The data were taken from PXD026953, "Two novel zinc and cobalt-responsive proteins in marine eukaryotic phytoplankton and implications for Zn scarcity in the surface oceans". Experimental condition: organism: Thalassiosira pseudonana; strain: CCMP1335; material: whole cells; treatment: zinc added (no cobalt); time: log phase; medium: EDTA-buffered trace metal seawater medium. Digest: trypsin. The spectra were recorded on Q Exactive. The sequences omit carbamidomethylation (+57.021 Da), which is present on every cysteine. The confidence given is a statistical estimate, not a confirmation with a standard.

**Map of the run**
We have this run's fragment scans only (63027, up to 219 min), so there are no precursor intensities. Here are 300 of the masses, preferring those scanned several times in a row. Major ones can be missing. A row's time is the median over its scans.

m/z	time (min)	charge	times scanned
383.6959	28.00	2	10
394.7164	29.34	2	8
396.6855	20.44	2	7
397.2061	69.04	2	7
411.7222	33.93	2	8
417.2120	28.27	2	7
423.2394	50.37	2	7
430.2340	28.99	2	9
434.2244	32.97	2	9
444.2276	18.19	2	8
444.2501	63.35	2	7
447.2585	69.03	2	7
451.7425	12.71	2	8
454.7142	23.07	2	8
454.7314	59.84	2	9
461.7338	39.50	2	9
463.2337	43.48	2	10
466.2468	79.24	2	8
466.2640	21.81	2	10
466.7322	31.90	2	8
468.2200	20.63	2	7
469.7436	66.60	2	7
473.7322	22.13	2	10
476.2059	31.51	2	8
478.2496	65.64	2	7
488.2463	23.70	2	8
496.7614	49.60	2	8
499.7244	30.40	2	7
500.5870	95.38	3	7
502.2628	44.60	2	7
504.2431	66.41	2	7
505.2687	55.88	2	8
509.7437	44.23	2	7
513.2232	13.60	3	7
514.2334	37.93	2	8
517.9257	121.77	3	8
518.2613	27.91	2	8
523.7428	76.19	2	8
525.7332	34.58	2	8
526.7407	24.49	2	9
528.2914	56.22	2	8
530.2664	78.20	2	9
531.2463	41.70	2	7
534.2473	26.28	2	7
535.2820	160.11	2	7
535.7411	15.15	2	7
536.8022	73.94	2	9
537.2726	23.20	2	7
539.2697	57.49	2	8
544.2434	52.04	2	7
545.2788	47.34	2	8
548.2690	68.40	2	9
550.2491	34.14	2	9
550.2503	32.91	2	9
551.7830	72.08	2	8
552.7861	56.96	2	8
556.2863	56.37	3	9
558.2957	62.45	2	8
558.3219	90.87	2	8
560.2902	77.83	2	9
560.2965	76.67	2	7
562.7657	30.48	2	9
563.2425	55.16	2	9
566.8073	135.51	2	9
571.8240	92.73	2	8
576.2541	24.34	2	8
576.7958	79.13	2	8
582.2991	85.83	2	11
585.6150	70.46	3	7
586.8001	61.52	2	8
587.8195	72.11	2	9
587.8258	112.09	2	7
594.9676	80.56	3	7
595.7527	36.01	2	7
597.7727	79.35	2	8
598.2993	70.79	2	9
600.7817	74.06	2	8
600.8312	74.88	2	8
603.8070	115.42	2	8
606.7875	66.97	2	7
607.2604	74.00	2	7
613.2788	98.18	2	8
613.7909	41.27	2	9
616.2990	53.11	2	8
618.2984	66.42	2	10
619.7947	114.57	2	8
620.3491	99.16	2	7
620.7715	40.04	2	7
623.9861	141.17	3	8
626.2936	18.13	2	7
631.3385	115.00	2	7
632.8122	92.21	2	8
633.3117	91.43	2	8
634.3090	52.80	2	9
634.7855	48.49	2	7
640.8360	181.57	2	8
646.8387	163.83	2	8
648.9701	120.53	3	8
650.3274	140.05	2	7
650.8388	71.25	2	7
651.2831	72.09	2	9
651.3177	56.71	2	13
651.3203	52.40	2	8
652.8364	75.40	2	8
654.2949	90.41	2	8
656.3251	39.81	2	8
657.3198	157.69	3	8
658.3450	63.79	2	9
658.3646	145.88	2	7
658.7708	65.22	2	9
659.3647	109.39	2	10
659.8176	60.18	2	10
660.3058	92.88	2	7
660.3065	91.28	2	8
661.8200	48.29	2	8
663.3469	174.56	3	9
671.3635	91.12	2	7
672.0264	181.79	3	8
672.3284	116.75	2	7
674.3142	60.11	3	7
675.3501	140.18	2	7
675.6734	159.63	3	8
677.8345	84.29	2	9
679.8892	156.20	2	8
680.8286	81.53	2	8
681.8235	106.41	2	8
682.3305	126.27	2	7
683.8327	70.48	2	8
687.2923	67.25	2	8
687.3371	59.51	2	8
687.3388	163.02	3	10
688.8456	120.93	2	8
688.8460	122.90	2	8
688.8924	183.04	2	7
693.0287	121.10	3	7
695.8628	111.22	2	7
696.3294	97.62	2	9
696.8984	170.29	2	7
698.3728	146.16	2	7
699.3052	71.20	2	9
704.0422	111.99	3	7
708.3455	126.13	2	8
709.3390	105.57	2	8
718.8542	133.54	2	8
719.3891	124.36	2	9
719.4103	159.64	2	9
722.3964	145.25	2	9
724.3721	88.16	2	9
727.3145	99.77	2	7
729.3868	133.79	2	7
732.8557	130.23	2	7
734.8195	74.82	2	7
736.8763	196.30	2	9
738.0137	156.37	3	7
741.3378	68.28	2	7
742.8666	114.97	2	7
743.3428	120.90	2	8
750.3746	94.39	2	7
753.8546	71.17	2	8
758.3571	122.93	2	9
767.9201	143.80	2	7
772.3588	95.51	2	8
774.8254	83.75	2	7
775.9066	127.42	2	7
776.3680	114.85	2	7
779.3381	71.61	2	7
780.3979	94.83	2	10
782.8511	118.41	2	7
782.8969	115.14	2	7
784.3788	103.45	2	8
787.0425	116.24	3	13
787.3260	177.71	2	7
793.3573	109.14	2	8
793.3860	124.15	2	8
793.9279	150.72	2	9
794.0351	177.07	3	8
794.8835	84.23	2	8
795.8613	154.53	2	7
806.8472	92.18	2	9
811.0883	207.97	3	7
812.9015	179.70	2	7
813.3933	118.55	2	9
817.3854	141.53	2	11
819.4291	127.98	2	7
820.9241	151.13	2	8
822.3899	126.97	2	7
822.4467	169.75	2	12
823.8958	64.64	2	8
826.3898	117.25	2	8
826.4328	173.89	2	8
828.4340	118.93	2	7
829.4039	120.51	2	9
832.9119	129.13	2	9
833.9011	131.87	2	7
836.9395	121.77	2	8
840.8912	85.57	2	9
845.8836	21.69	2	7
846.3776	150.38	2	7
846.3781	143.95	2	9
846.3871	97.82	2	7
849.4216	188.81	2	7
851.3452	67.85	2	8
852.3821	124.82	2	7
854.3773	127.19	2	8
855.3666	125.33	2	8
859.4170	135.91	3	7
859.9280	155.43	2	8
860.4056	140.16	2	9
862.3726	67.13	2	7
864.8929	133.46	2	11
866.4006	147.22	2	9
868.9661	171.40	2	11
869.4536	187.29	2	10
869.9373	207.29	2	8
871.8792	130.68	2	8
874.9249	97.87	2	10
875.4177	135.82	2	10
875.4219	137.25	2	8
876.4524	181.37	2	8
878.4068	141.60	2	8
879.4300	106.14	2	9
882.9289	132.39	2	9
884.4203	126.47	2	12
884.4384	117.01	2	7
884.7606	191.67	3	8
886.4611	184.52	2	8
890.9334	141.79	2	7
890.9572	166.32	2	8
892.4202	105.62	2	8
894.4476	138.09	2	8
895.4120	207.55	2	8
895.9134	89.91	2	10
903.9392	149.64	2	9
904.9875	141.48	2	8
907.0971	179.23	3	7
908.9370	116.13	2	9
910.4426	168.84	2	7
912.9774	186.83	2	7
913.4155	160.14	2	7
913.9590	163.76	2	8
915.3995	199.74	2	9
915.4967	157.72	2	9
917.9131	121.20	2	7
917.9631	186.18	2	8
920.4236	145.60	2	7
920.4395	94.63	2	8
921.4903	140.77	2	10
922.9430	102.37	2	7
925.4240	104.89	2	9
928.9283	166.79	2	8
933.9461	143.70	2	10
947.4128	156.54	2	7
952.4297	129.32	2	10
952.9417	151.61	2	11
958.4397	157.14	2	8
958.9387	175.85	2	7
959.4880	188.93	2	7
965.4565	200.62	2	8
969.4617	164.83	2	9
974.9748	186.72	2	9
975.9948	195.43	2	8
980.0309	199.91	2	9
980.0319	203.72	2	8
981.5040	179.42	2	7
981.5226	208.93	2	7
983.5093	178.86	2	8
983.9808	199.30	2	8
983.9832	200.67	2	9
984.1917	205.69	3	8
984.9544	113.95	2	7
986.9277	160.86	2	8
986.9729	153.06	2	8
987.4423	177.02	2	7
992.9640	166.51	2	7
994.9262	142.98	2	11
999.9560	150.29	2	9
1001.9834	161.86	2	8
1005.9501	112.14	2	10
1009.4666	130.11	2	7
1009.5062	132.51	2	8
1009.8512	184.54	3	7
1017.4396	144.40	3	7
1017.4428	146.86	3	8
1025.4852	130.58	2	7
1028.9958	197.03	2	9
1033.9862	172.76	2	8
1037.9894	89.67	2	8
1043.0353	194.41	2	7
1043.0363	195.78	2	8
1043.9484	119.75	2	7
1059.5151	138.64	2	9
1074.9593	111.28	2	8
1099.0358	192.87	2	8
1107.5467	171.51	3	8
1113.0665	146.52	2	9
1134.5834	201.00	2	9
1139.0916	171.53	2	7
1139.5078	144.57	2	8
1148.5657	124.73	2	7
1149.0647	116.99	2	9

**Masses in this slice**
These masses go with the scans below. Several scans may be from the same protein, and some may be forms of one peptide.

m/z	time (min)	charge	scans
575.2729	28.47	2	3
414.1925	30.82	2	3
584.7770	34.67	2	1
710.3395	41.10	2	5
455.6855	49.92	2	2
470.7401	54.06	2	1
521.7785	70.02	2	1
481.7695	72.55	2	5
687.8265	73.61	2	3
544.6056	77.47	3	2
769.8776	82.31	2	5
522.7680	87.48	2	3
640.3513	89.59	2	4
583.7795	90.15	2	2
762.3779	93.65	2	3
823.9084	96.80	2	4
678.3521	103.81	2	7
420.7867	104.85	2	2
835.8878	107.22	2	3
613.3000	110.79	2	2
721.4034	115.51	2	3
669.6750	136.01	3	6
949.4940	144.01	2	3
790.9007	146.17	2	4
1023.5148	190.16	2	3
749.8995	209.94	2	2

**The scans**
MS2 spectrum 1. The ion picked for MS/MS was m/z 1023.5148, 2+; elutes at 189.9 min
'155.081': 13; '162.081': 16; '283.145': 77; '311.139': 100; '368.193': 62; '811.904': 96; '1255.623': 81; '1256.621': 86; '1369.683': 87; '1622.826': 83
Assignment: FYLPGVNPYSFTEGEVVK
Estimated confidence: 0.60
Other candidates: n/a
Peak annotations:
ion	m/z
y11	1255.623
y12	1369.683
y15	1622.826
y15++	811.904
b2	311.139
a2	283.145
internal PG	155.081
internal PGVN	368.193
y11 isotope	1256.621

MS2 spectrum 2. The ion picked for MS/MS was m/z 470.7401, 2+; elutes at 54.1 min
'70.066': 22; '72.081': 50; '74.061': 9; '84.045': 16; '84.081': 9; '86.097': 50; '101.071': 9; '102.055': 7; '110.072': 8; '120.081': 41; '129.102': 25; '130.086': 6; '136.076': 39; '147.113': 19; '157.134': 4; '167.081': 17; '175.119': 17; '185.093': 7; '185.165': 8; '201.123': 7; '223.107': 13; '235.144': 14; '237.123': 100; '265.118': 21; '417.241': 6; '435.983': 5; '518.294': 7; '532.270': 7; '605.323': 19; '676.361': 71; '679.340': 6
Assignment: TYASTLER
Estimated confidence: 0.99
Other candidates: n/a
Peak annotations:
ion	m/z
y1	175.119
y3	417.241
y4	518.294
y5	605.323
y6	676.361
b2	265.118
a1	74.061
a2	237.123
Imm-E-H2O	84.045
Imm-L/I	86.097
Imm-E	102.055
Imm-Y	136.076

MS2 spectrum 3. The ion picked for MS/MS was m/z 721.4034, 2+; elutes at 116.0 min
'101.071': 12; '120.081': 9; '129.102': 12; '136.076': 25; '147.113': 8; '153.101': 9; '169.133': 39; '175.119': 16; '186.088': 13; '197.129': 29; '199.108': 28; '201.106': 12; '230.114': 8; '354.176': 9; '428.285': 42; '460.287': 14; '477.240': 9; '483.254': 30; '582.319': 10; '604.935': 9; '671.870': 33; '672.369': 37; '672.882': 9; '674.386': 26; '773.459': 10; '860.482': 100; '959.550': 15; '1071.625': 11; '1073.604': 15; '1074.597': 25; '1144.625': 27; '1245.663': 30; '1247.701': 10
Assignment: VPTANVSVVDLTAR
Estimated confidence: 0.99
Other candidates: n/a
Peak annotations:
ion	m/z
y1	175.119
y4	460.287
y6	674.386
y7	773.459
y8	860.482
y9	959.550
y10	1073.604
y11	1144.625
y12	1245.663
y13++	671.870
b2	197.129
b5	483.254
b6	582.319
a2	169.133
internal AN	186.088
internal PT	199.108
y13++ isotope	672.369

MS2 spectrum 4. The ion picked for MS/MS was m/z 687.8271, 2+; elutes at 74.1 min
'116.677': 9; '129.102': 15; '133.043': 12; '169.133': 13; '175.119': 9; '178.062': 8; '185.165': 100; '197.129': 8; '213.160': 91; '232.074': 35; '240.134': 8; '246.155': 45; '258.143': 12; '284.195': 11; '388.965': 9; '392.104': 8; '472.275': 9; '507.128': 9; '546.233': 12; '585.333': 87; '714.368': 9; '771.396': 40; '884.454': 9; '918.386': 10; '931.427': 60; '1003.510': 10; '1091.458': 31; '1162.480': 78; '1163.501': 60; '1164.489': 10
Assignment: VIACCGEPLEAR
Estimated confidence: 0.99
Other candidates: n/a
Peak annotations:
ion	m/z
y1	175.119
y2	246.155
y5	585.333
y6	714.368
y7	771.396
y8	931.427
y9	1091.458
y9++	546.233
b2	213.160
b3	284.195
a2	185.165
internal AC	232.074
internal ACC	392.104
internal CCGE	507.128
Imm-C(cam)	133.043

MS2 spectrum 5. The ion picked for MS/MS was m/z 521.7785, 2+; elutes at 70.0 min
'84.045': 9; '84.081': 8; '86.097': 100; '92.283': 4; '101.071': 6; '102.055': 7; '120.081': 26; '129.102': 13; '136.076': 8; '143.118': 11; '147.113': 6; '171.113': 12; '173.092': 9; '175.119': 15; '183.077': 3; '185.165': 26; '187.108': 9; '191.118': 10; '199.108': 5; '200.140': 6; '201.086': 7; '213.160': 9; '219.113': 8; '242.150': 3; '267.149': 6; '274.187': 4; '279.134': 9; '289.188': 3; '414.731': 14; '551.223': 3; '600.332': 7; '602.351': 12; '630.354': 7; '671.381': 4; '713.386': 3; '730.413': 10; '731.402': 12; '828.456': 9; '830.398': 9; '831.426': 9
Assignment: VDPTNIEVR
Estimated confidence: 0.99
Other candidates: n/a
Peak annotations:
ion	m/z
y1	175.119
y2	274.187
y5	630.354
y6	731.402
y7	828.456
y7++	414.731
y6-H2O	713.386
a2	187.108
Imm-E-H2O	84.045
Imm-L/I	86.097
Imm-E	102.055

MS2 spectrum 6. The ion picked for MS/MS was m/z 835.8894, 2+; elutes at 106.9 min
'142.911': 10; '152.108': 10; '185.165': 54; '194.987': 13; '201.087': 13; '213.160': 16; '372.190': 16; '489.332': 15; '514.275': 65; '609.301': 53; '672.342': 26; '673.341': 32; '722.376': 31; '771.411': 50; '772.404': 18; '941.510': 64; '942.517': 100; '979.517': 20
Assignment: EASEGSMSGILGYQNK
Estimated confidence: 0.90
Other candidates: n/a
Peak annotations:
ion	m/z
y5	609.301
y6	722.376
y9	979.517
b2	201.087
y3-NH3	372.190

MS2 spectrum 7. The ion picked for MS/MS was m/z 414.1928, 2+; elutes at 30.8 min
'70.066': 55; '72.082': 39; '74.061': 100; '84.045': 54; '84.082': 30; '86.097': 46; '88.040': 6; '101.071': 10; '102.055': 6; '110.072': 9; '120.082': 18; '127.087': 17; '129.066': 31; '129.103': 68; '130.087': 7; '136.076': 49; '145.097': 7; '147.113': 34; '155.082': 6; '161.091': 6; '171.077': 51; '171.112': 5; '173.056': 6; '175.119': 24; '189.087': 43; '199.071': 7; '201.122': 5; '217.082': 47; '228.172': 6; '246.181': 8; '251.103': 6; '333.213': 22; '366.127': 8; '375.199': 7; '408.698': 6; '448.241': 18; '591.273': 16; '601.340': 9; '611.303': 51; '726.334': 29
Assignment: no confident match

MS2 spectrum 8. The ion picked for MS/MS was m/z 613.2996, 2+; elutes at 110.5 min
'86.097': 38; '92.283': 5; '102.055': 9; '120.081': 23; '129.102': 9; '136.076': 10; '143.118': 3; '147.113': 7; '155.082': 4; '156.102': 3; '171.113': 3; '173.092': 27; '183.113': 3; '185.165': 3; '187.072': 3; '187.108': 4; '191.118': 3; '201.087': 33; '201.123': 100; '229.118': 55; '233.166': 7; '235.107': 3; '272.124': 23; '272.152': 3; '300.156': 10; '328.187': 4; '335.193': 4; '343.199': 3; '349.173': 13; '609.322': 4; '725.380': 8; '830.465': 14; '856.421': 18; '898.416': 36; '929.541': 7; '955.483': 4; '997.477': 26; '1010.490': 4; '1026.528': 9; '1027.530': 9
Assignment: DIVSSDFISDK
Estimated confidence: 0.99
Other candidates: n/a
Peak annotations:
ion	m/z
y1	147.113
y3	349.173
y5	609.322
y8	898.416
y9	997.477
b2	229.118
b3	328.187
y1-H2O	129.102
a2	201.123
internal VS	187.108
Imm-L/I	86.097
Imm-F	120.081

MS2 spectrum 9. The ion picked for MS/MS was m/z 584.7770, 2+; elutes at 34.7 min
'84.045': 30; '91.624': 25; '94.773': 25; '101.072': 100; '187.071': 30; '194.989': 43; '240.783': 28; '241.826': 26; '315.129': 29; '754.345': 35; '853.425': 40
Assignment: GEQVTNSYNR isolated at M+1
Estimated confidence: 0.85
Other candidates: n/a
Peak annotations:
ion	m/z
y6	754.345
y7	853.425
b2	187.071
b3	315.129
Imm-E-H2O	84.045
Imm-Q	101.072

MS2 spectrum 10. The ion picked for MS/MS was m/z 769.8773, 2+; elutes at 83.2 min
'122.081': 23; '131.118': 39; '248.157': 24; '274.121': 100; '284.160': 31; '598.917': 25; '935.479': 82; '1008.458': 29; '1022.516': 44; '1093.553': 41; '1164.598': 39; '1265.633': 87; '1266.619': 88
Assignment: ICTAASPDAAYGITK
Estimated confidence: 0.90
Other candidates: n/a
Peak annotations:
ion	m/z
y2	248.157
y9	935.479
y10	1022.516
y11	1093.553
y12	1164.598
y13	1265.633
b2	274.121

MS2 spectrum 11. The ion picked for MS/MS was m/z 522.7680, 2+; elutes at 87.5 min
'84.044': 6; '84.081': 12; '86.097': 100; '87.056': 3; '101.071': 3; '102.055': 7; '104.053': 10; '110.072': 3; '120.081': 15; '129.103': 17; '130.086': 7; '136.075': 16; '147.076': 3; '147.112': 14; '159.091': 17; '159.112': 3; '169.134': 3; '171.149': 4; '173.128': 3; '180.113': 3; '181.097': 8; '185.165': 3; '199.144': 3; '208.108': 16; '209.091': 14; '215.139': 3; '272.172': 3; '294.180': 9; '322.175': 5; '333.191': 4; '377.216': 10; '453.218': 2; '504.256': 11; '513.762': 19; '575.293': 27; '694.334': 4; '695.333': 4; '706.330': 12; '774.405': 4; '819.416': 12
Assignment: QPIMAGNWK
Estimated confidence: 0.99
Other candidates: n/a
Peak annotations:
ion	m/z
y1	147.112
y2	333.191
y4	504.256
y5	575.293
y6	706.330
y7	819.416
y1-H2O	129.103
y1-NH3	130.086
b2-H2O	208.108
b2-NH3	209.091
b3-NH3	322.175
b4-NH3	453.218
b7-H2O	694.334
a1	101.071
precursor-H2O++	513.762
Imm-Q-NH3	84.044
Imm-K-NH3	84.081
Imm-L/I	86.097
Imm-N	87.056
Imm-M	104.053
Imm-W	159.091

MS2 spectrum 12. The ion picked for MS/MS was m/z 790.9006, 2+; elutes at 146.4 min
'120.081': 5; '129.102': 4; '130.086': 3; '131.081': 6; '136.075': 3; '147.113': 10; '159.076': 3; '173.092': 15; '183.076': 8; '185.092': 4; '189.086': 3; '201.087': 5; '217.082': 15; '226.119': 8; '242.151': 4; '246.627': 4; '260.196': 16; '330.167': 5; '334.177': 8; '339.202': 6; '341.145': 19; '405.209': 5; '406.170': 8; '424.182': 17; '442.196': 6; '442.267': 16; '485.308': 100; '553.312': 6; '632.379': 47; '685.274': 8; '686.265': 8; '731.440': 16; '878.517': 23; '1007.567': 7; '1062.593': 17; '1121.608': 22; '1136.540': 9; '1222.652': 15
Assignment: EAGTTNEFVFPQIK
Estimated confidence: 0.99
Other candidates: n/a
Peak annotations:
ion	m/z
y1	147.113
y2	260.196
y4	485.308
y5	632.379
y6	731.440
y7	878.517
y8	1007.567
y9	1121.608
y10	1222.652
b2	201.087
y1-H2O	129.102
y1-NH3	130.086
b2-H2O	183.076
b4-H2O	341.145
b5-H2O	442.196
b7-H2O	685.274
b7-NH3	686.265
a2	173.092
internal GT-CO	131.081
internal GT	159.076
internal PQ	226.119
internal QI	242.151
internal PQI	339.202
Imm-F	120.081

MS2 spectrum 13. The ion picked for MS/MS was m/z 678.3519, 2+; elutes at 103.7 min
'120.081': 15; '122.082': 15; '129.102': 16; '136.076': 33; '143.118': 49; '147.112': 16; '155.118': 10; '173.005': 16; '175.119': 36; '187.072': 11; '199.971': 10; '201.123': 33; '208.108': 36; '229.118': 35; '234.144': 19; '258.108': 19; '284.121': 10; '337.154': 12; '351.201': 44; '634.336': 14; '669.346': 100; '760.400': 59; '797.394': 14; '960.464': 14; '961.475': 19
Assignment: unknown

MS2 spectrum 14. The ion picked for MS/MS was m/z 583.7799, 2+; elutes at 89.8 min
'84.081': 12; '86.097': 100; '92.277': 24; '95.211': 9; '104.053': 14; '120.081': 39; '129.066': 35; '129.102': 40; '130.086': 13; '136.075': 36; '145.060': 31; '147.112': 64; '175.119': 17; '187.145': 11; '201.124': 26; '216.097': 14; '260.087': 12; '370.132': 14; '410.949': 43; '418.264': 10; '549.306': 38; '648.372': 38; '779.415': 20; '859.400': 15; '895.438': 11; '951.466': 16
Assignment: AGSGDMVMASIK
Estimated confidence: 0.99
Other candidates: n/a
Peak annotations:
ion	m/z
y1	147.112
y4	418.264
y5	549.306
y6	648.372
y7	779.415
y9	951.466
b2	129.066
b3	216.097
y1-H2O	129.102
y1-NH3	130.086
b5-H2O	370.132
internal GS	145.060
internal SI	201.124
internal SGD	260.087
Imm-K-NH3	84.081
Imm-L/I	86.097
Imm-M	104.053

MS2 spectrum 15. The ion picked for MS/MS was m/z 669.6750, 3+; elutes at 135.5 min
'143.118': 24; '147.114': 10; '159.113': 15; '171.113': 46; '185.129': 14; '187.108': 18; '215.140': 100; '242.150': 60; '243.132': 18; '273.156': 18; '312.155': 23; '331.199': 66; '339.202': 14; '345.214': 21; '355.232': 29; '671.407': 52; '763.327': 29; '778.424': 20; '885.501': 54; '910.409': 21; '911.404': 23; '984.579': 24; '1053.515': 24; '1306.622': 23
Assignment: EISVSGKPVTVFGEMDPSK
Estimated confidence: 0.90
Other candidates: n/a
Peak annotations:
ion	m/z
y1	147.114
y3	331.199
y7	763.327
y8	910.409
y12	1306.622
b2	243.132
b3-H2O	312.155
a2	215.140
internal SGK	273.156

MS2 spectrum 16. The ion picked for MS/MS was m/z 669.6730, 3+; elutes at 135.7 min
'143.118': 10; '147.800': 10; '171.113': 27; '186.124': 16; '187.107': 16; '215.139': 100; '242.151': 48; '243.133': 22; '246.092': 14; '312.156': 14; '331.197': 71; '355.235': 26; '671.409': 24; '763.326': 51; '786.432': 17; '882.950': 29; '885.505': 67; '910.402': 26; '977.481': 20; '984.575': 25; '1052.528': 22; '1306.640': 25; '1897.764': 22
Same precursor as scan 15 and at about the same time. Recurring here: scan 15's b2, y3, y7, y8 and y12.
Assignment: EISVSGKPVTVFGEMDPSK
Estimated confidence: 0.90
Other candidates: n/a
Peak annotations:
ion	m/z
y3	331.197
y7	763.326
y8	910.402
y12	1306.640
y17++	882.950
b2	243.133
b3-H2O	312.156
a2	215.139
internal GK	186.124
internal SV	187.107

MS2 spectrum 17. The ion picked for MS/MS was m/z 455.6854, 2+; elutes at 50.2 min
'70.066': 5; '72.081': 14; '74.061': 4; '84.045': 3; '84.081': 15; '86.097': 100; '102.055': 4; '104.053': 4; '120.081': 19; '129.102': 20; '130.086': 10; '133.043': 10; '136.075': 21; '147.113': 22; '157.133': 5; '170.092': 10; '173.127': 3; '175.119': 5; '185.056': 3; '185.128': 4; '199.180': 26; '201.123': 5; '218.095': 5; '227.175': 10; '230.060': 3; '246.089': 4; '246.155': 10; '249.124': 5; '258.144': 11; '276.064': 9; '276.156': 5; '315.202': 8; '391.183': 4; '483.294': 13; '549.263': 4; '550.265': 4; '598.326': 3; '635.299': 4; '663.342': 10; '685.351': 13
Assignment: CDMLDEK
Estimated confidence: 0.98
Other candidates: n/a
Peak annotations:
ion	m/z
y1	147.113
y2	276.156
y3	391.183
b2	276.064
y1-H2O	129.102
y1-NH3	130.086
y2-H2O	258.144
a1	133.043
Imm-E-H2O	84.045
Imm-K-NH3	84.081
Imm-L/I	86.097
Imm-E	102.055
Imm-M	104.053

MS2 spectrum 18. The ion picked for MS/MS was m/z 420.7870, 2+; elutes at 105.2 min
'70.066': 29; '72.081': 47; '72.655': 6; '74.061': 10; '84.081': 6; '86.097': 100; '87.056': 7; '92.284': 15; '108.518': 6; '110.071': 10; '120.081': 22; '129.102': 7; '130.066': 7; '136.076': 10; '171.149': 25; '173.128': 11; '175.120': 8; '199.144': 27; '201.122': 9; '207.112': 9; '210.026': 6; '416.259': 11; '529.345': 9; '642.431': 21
Assignment: VVIILAGR
Estimated confidence: 0.98
Other candidates: n/a
Peak annotations:
ion	m/z
y1	175.120
y4	416.259
y5	529.345
y6	642.431
b2	199.144
a2	171.149
Imm-V	72.081
Imm-L/I	86.097

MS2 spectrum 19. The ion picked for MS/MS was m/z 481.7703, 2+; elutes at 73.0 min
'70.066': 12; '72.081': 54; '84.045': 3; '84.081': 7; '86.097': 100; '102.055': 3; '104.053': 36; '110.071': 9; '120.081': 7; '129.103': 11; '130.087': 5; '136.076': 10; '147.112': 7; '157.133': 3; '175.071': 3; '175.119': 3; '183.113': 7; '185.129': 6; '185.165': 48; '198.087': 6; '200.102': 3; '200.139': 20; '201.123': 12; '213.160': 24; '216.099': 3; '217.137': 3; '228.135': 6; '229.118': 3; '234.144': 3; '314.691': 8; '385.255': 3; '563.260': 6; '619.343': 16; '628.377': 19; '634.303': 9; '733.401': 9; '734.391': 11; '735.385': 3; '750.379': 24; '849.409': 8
Assignment: VLMSANLSK
Estimated confidence: 0.99
Other candidates: n/a
Peak annotations:
ion	m/z
y1	147.112
y2	234.144
y6	619.343
y7	750.379
b2	213.160
y1-H2O	129.103
y1-NH3	130.087
a2	185.165
internal LS-H2O	183.113
internal NL-CO	200.139
internal LS	201.123
internal NL	228.135
Imm-V	72.081
Imm-K-NH3	84.081
Imm-L/I	86.097
Imm-M	104.053

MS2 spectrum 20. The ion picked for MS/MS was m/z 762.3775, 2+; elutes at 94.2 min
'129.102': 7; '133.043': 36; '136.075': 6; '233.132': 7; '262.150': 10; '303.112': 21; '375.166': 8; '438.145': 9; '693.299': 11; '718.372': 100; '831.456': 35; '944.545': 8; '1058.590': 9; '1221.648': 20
Assignment: AACYNIIPSSTGAAK
Estimated confidence: 0.90
Other candidates: n/a
Peak annotations:
ion	m/z
y8	718.372
y9	831.456
y10	944.545
y11	1058.590
y12	1221.648
b3	303.112
b6	693.299
y1-H2O	129.102
internal CYN	438.145
Imm-C(cam)	133.043
Imm-Y	136.075

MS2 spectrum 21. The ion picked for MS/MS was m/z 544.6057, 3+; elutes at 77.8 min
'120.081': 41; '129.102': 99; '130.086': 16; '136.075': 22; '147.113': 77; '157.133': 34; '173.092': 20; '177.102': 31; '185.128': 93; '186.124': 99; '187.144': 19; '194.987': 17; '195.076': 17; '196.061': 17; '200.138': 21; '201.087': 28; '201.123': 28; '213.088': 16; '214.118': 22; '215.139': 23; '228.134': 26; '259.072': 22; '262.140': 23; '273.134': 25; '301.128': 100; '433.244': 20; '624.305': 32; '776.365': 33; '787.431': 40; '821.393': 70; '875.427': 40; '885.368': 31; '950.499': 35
Assignment: no reliable match

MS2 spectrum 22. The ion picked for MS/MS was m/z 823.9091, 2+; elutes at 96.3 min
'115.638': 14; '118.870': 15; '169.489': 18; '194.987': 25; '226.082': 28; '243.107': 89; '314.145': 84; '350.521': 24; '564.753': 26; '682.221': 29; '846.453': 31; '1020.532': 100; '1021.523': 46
Assignment: NQAAQNPTNTVFDVK
Estimated confidence: 0.60
Other candidates: n/a
Peak annotations:
ion	m/z
y9	1020.532
b2	243.107
b3	314.145
b2-NH3	226.082

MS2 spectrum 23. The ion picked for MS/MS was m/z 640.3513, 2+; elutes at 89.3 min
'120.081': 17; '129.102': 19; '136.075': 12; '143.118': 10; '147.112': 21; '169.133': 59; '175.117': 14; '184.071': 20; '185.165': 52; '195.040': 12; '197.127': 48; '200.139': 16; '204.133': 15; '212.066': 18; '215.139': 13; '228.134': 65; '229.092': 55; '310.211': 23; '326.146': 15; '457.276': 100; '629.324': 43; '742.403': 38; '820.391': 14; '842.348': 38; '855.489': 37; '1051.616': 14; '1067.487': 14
Assignment: NNPVLIGDPGVGK
Estimated confidence: 0.99
Other candidates: n/a
Peak annotations:
ion	m/z
y1	147.112
y2	204.133
y5	457.276
y7	629.324
y8	742.403
y9	855.489
y11	1051.616
b2	229.092
b3	326.146
y1-H2O	129.102
b2-NH3	212.066
internal PV-CO	169.133
internal PV	197.127
internal PVL	310.211

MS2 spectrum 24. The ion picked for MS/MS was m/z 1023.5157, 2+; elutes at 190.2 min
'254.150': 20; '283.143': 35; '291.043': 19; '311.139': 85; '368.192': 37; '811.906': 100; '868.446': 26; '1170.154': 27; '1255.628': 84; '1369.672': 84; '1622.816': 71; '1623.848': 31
Assignment: FYLPGVNPYSFTEGEVVK
Estimated confidence: 0.60
Other candidates: n/a
Peak annotations:
ion	m/z
y11	1255.628
y12	1369.672
y15	1622.816
y15++	811.906
y16++	868.446
b2	311.139
a2	283.143
internal PGV	254.150
internal PGVN	368.192

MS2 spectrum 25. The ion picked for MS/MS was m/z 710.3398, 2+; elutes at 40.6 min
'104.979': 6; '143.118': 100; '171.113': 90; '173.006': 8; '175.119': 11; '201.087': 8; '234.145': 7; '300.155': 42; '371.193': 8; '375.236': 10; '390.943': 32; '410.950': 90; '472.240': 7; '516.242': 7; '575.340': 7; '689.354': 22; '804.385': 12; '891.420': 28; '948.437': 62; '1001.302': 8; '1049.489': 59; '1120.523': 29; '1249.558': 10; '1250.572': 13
Assignment: none found

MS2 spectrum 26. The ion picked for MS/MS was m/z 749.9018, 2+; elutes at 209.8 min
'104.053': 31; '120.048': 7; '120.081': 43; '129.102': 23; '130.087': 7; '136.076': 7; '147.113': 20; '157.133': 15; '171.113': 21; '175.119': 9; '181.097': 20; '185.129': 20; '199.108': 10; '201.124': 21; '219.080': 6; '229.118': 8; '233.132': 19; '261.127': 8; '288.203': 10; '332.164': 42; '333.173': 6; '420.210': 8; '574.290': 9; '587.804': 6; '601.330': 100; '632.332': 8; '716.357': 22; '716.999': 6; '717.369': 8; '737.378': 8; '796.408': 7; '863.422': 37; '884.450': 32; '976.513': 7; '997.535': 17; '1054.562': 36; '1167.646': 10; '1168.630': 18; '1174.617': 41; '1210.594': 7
Assignment: LAM(ox)LGIFGFLSADK
Estimated confidence: 0.99
Other candidates: n/a
Peak annotations:
ion	m/z
y1	147.113
y3	333.173
y4	420.210
y7	737.378
y8	884.450
y9	997.535
y10	1054.562
y11	1167.646
b2	185.129
b3	332.164
y1-H2O	129.102
y1-NH3	130.087
a2	157.133
Imm-M	104.053
Imm-F	120.081

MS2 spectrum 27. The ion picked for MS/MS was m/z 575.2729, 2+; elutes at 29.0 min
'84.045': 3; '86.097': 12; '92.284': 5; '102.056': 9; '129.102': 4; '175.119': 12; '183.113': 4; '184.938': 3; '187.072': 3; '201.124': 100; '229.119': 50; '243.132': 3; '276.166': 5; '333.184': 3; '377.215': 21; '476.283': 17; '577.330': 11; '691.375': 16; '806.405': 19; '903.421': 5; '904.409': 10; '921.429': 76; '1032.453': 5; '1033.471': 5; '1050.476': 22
Assignment: VEDDNTVTTR
Estimated confidence: 0.99
Other candidates: n/a
Peak annotations:
ion	m/z
y1	175.119
y2	276.166
y3	377.215
y4	476.283
y5	577.330
y6	691.375
y7	806.405
y8	921.429
y9	1050.476
b2	229.119
y8-H2O	903.421
y8-NH3	904.409
y9-H2O	1032.453
a2	201.124
Imm-E-H2O	84.045
Imm-E	102.056

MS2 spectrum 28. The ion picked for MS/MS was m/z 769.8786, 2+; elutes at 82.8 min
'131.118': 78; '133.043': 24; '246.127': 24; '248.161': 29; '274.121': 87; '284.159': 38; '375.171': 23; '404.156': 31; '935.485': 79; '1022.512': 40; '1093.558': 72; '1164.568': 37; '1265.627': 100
The same precursor as scan 10 and at about the same time. Recurring here: that scan's b2, y2, y9, y10, y11 and y13.
Assignment: ICTAASPDAAYGITK
Estimated confidence: 0.90
Other candidates: n/a
Peak annotations:
ion	m/z
y2	248.161
y9	935.485
y10	1022.512
y11	1093.558
y12	1164.568
y13	1265.627
b2	274.121
b3	375.171
a2	246.127
Imm-C(cam)	133.043

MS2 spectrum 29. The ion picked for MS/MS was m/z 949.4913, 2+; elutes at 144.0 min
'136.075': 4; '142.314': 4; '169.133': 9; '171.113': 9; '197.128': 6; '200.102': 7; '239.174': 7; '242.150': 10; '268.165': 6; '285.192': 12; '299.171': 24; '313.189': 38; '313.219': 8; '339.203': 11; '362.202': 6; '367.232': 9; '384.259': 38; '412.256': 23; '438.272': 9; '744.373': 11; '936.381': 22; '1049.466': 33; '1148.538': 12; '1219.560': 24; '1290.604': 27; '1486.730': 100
Assignment: VAAGLPVAAVINCADNSGAK
Estimated confidence: 0.99
Other candidates: n/a
Peak annotations:
ion	m/z
y4	362.202
y9	936.381
y10	1049.466
y11	1148.538
y12	1219.560
y13	1290.604
y15	1486.730
b2	171.113
b3	242.150
b4	299.171
b5	412.256
a5	384.259
internal PV-CO	169.133
internal PV	197.128
internal AAG	200.102
internal GLP	268.165
internal AAGL	313.189
internal AGLP	339.203
internal GLPV	367.232
internal PVAAV	438.272

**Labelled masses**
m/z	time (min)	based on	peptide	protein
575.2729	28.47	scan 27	VEDDNTVTTR	Transmembrane 9 superfamily member (B8CBW0)
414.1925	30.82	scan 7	no label	-
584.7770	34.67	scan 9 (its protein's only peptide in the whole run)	GEQVTNSYNR isolated at M+1	SET domain-containing protein (B8BTW6) (rests on one peptide)
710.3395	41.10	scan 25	no label	-
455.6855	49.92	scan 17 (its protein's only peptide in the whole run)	CDMLDEK	TpSec4b (rests on one peptide)
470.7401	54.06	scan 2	TYASTLER	TNase-like domain-containing protein (B8BT62)
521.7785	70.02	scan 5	VDPTNIEVR	ABC transporter (B8BYH1)
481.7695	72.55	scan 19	VLMSANLSK	RL26
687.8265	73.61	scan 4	VIACCGEPLEAR	glyceraldehyde-3-phosphate dehydrogenase (phosphorylating) (B8C246)
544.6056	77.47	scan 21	no label	-
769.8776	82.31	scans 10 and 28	ICTAASPDAAYGITK	Pyruvate dehydrogenase E1 component subunit beta (B8C5P9)
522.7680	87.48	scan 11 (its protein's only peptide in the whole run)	QPIMAGNWK	Triosephosphate isomerase (A0A7S0Y804) (rests on one peptide)
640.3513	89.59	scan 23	NNPVLIGDPGVGK	CLPB2
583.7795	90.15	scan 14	AGSGDMVMASIK	rpl23
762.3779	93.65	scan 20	AACYNIIPSSTGAAK	glyceraldehyde-3-phosphate dehydrogenase (phosphorylating) (B8C246)
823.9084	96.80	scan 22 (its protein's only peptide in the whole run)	NQAAQNPTNTVFDVK (uncertain)	BIP3, if the peptide is right (rests on one peptide)
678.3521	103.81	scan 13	no label	-
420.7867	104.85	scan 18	VVIILAGR	Rpl27
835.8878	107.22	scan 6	EASEGSMSGILGYQNK	glyceraldehyde-3-phosphate dehydrogenase (phosphorylating) (B8C246)
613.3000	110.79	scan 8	DIVSSDFISDK	glyceraldehyde-3-phosphate dehydrogenase (phosphorylating) (B8C246)
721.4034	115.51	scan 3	VPTANVSVVDLTAR	glyceraldehyde-3-phosphate dehydrogenase (phosphorylating) (B8C246)
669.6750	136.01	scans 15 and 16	EISVSGKPVTVFGEMDPSK	glyceraldehyde-3-phosphate dehydrogenase (phosphorylating) (B8C246)
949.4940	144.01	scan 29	VAAGLPVAAVINCADNSGAK	rpl23
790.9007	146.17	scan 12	EAGTTNEFVFPQIK	glyceraldehyde-3-phosphate dehydrogenase (phosphorylating) (B8C246)
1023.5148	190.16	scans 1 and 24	FYLPGVNPYSFTEGEVVK (uncertain)	Transmembrane 9 superfamily member (B8CBW0), if the peptide is right
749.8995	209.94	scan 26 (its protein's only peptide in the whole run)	LAM(ox)LGIFGFLSADK	Plastid light harvesting protein (A0AAD3GZA4) (rests on one peptide)

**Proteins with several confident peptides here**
- Scans 3, 4, 6, 8, 12, 15, 16 and 20: 7 peptides of glyceraldehyde-3-phosphate dehydrogenase (phosphorylating) (THAPSDRAFT_28239, B8C246, Thalassiosira pseudonana). These scans cover residues 148-173, 346-364, 481-495, 515-528 and 544-570 of its 615 residues.
- Scans 14 and 29: 2 peptides of Protein 23 of the large ribosomal subunit (rpl23, B8C9Z4, Thalassiosira pseudonana). These scans cover residues 21-40 and 60-71 of its 145 residues.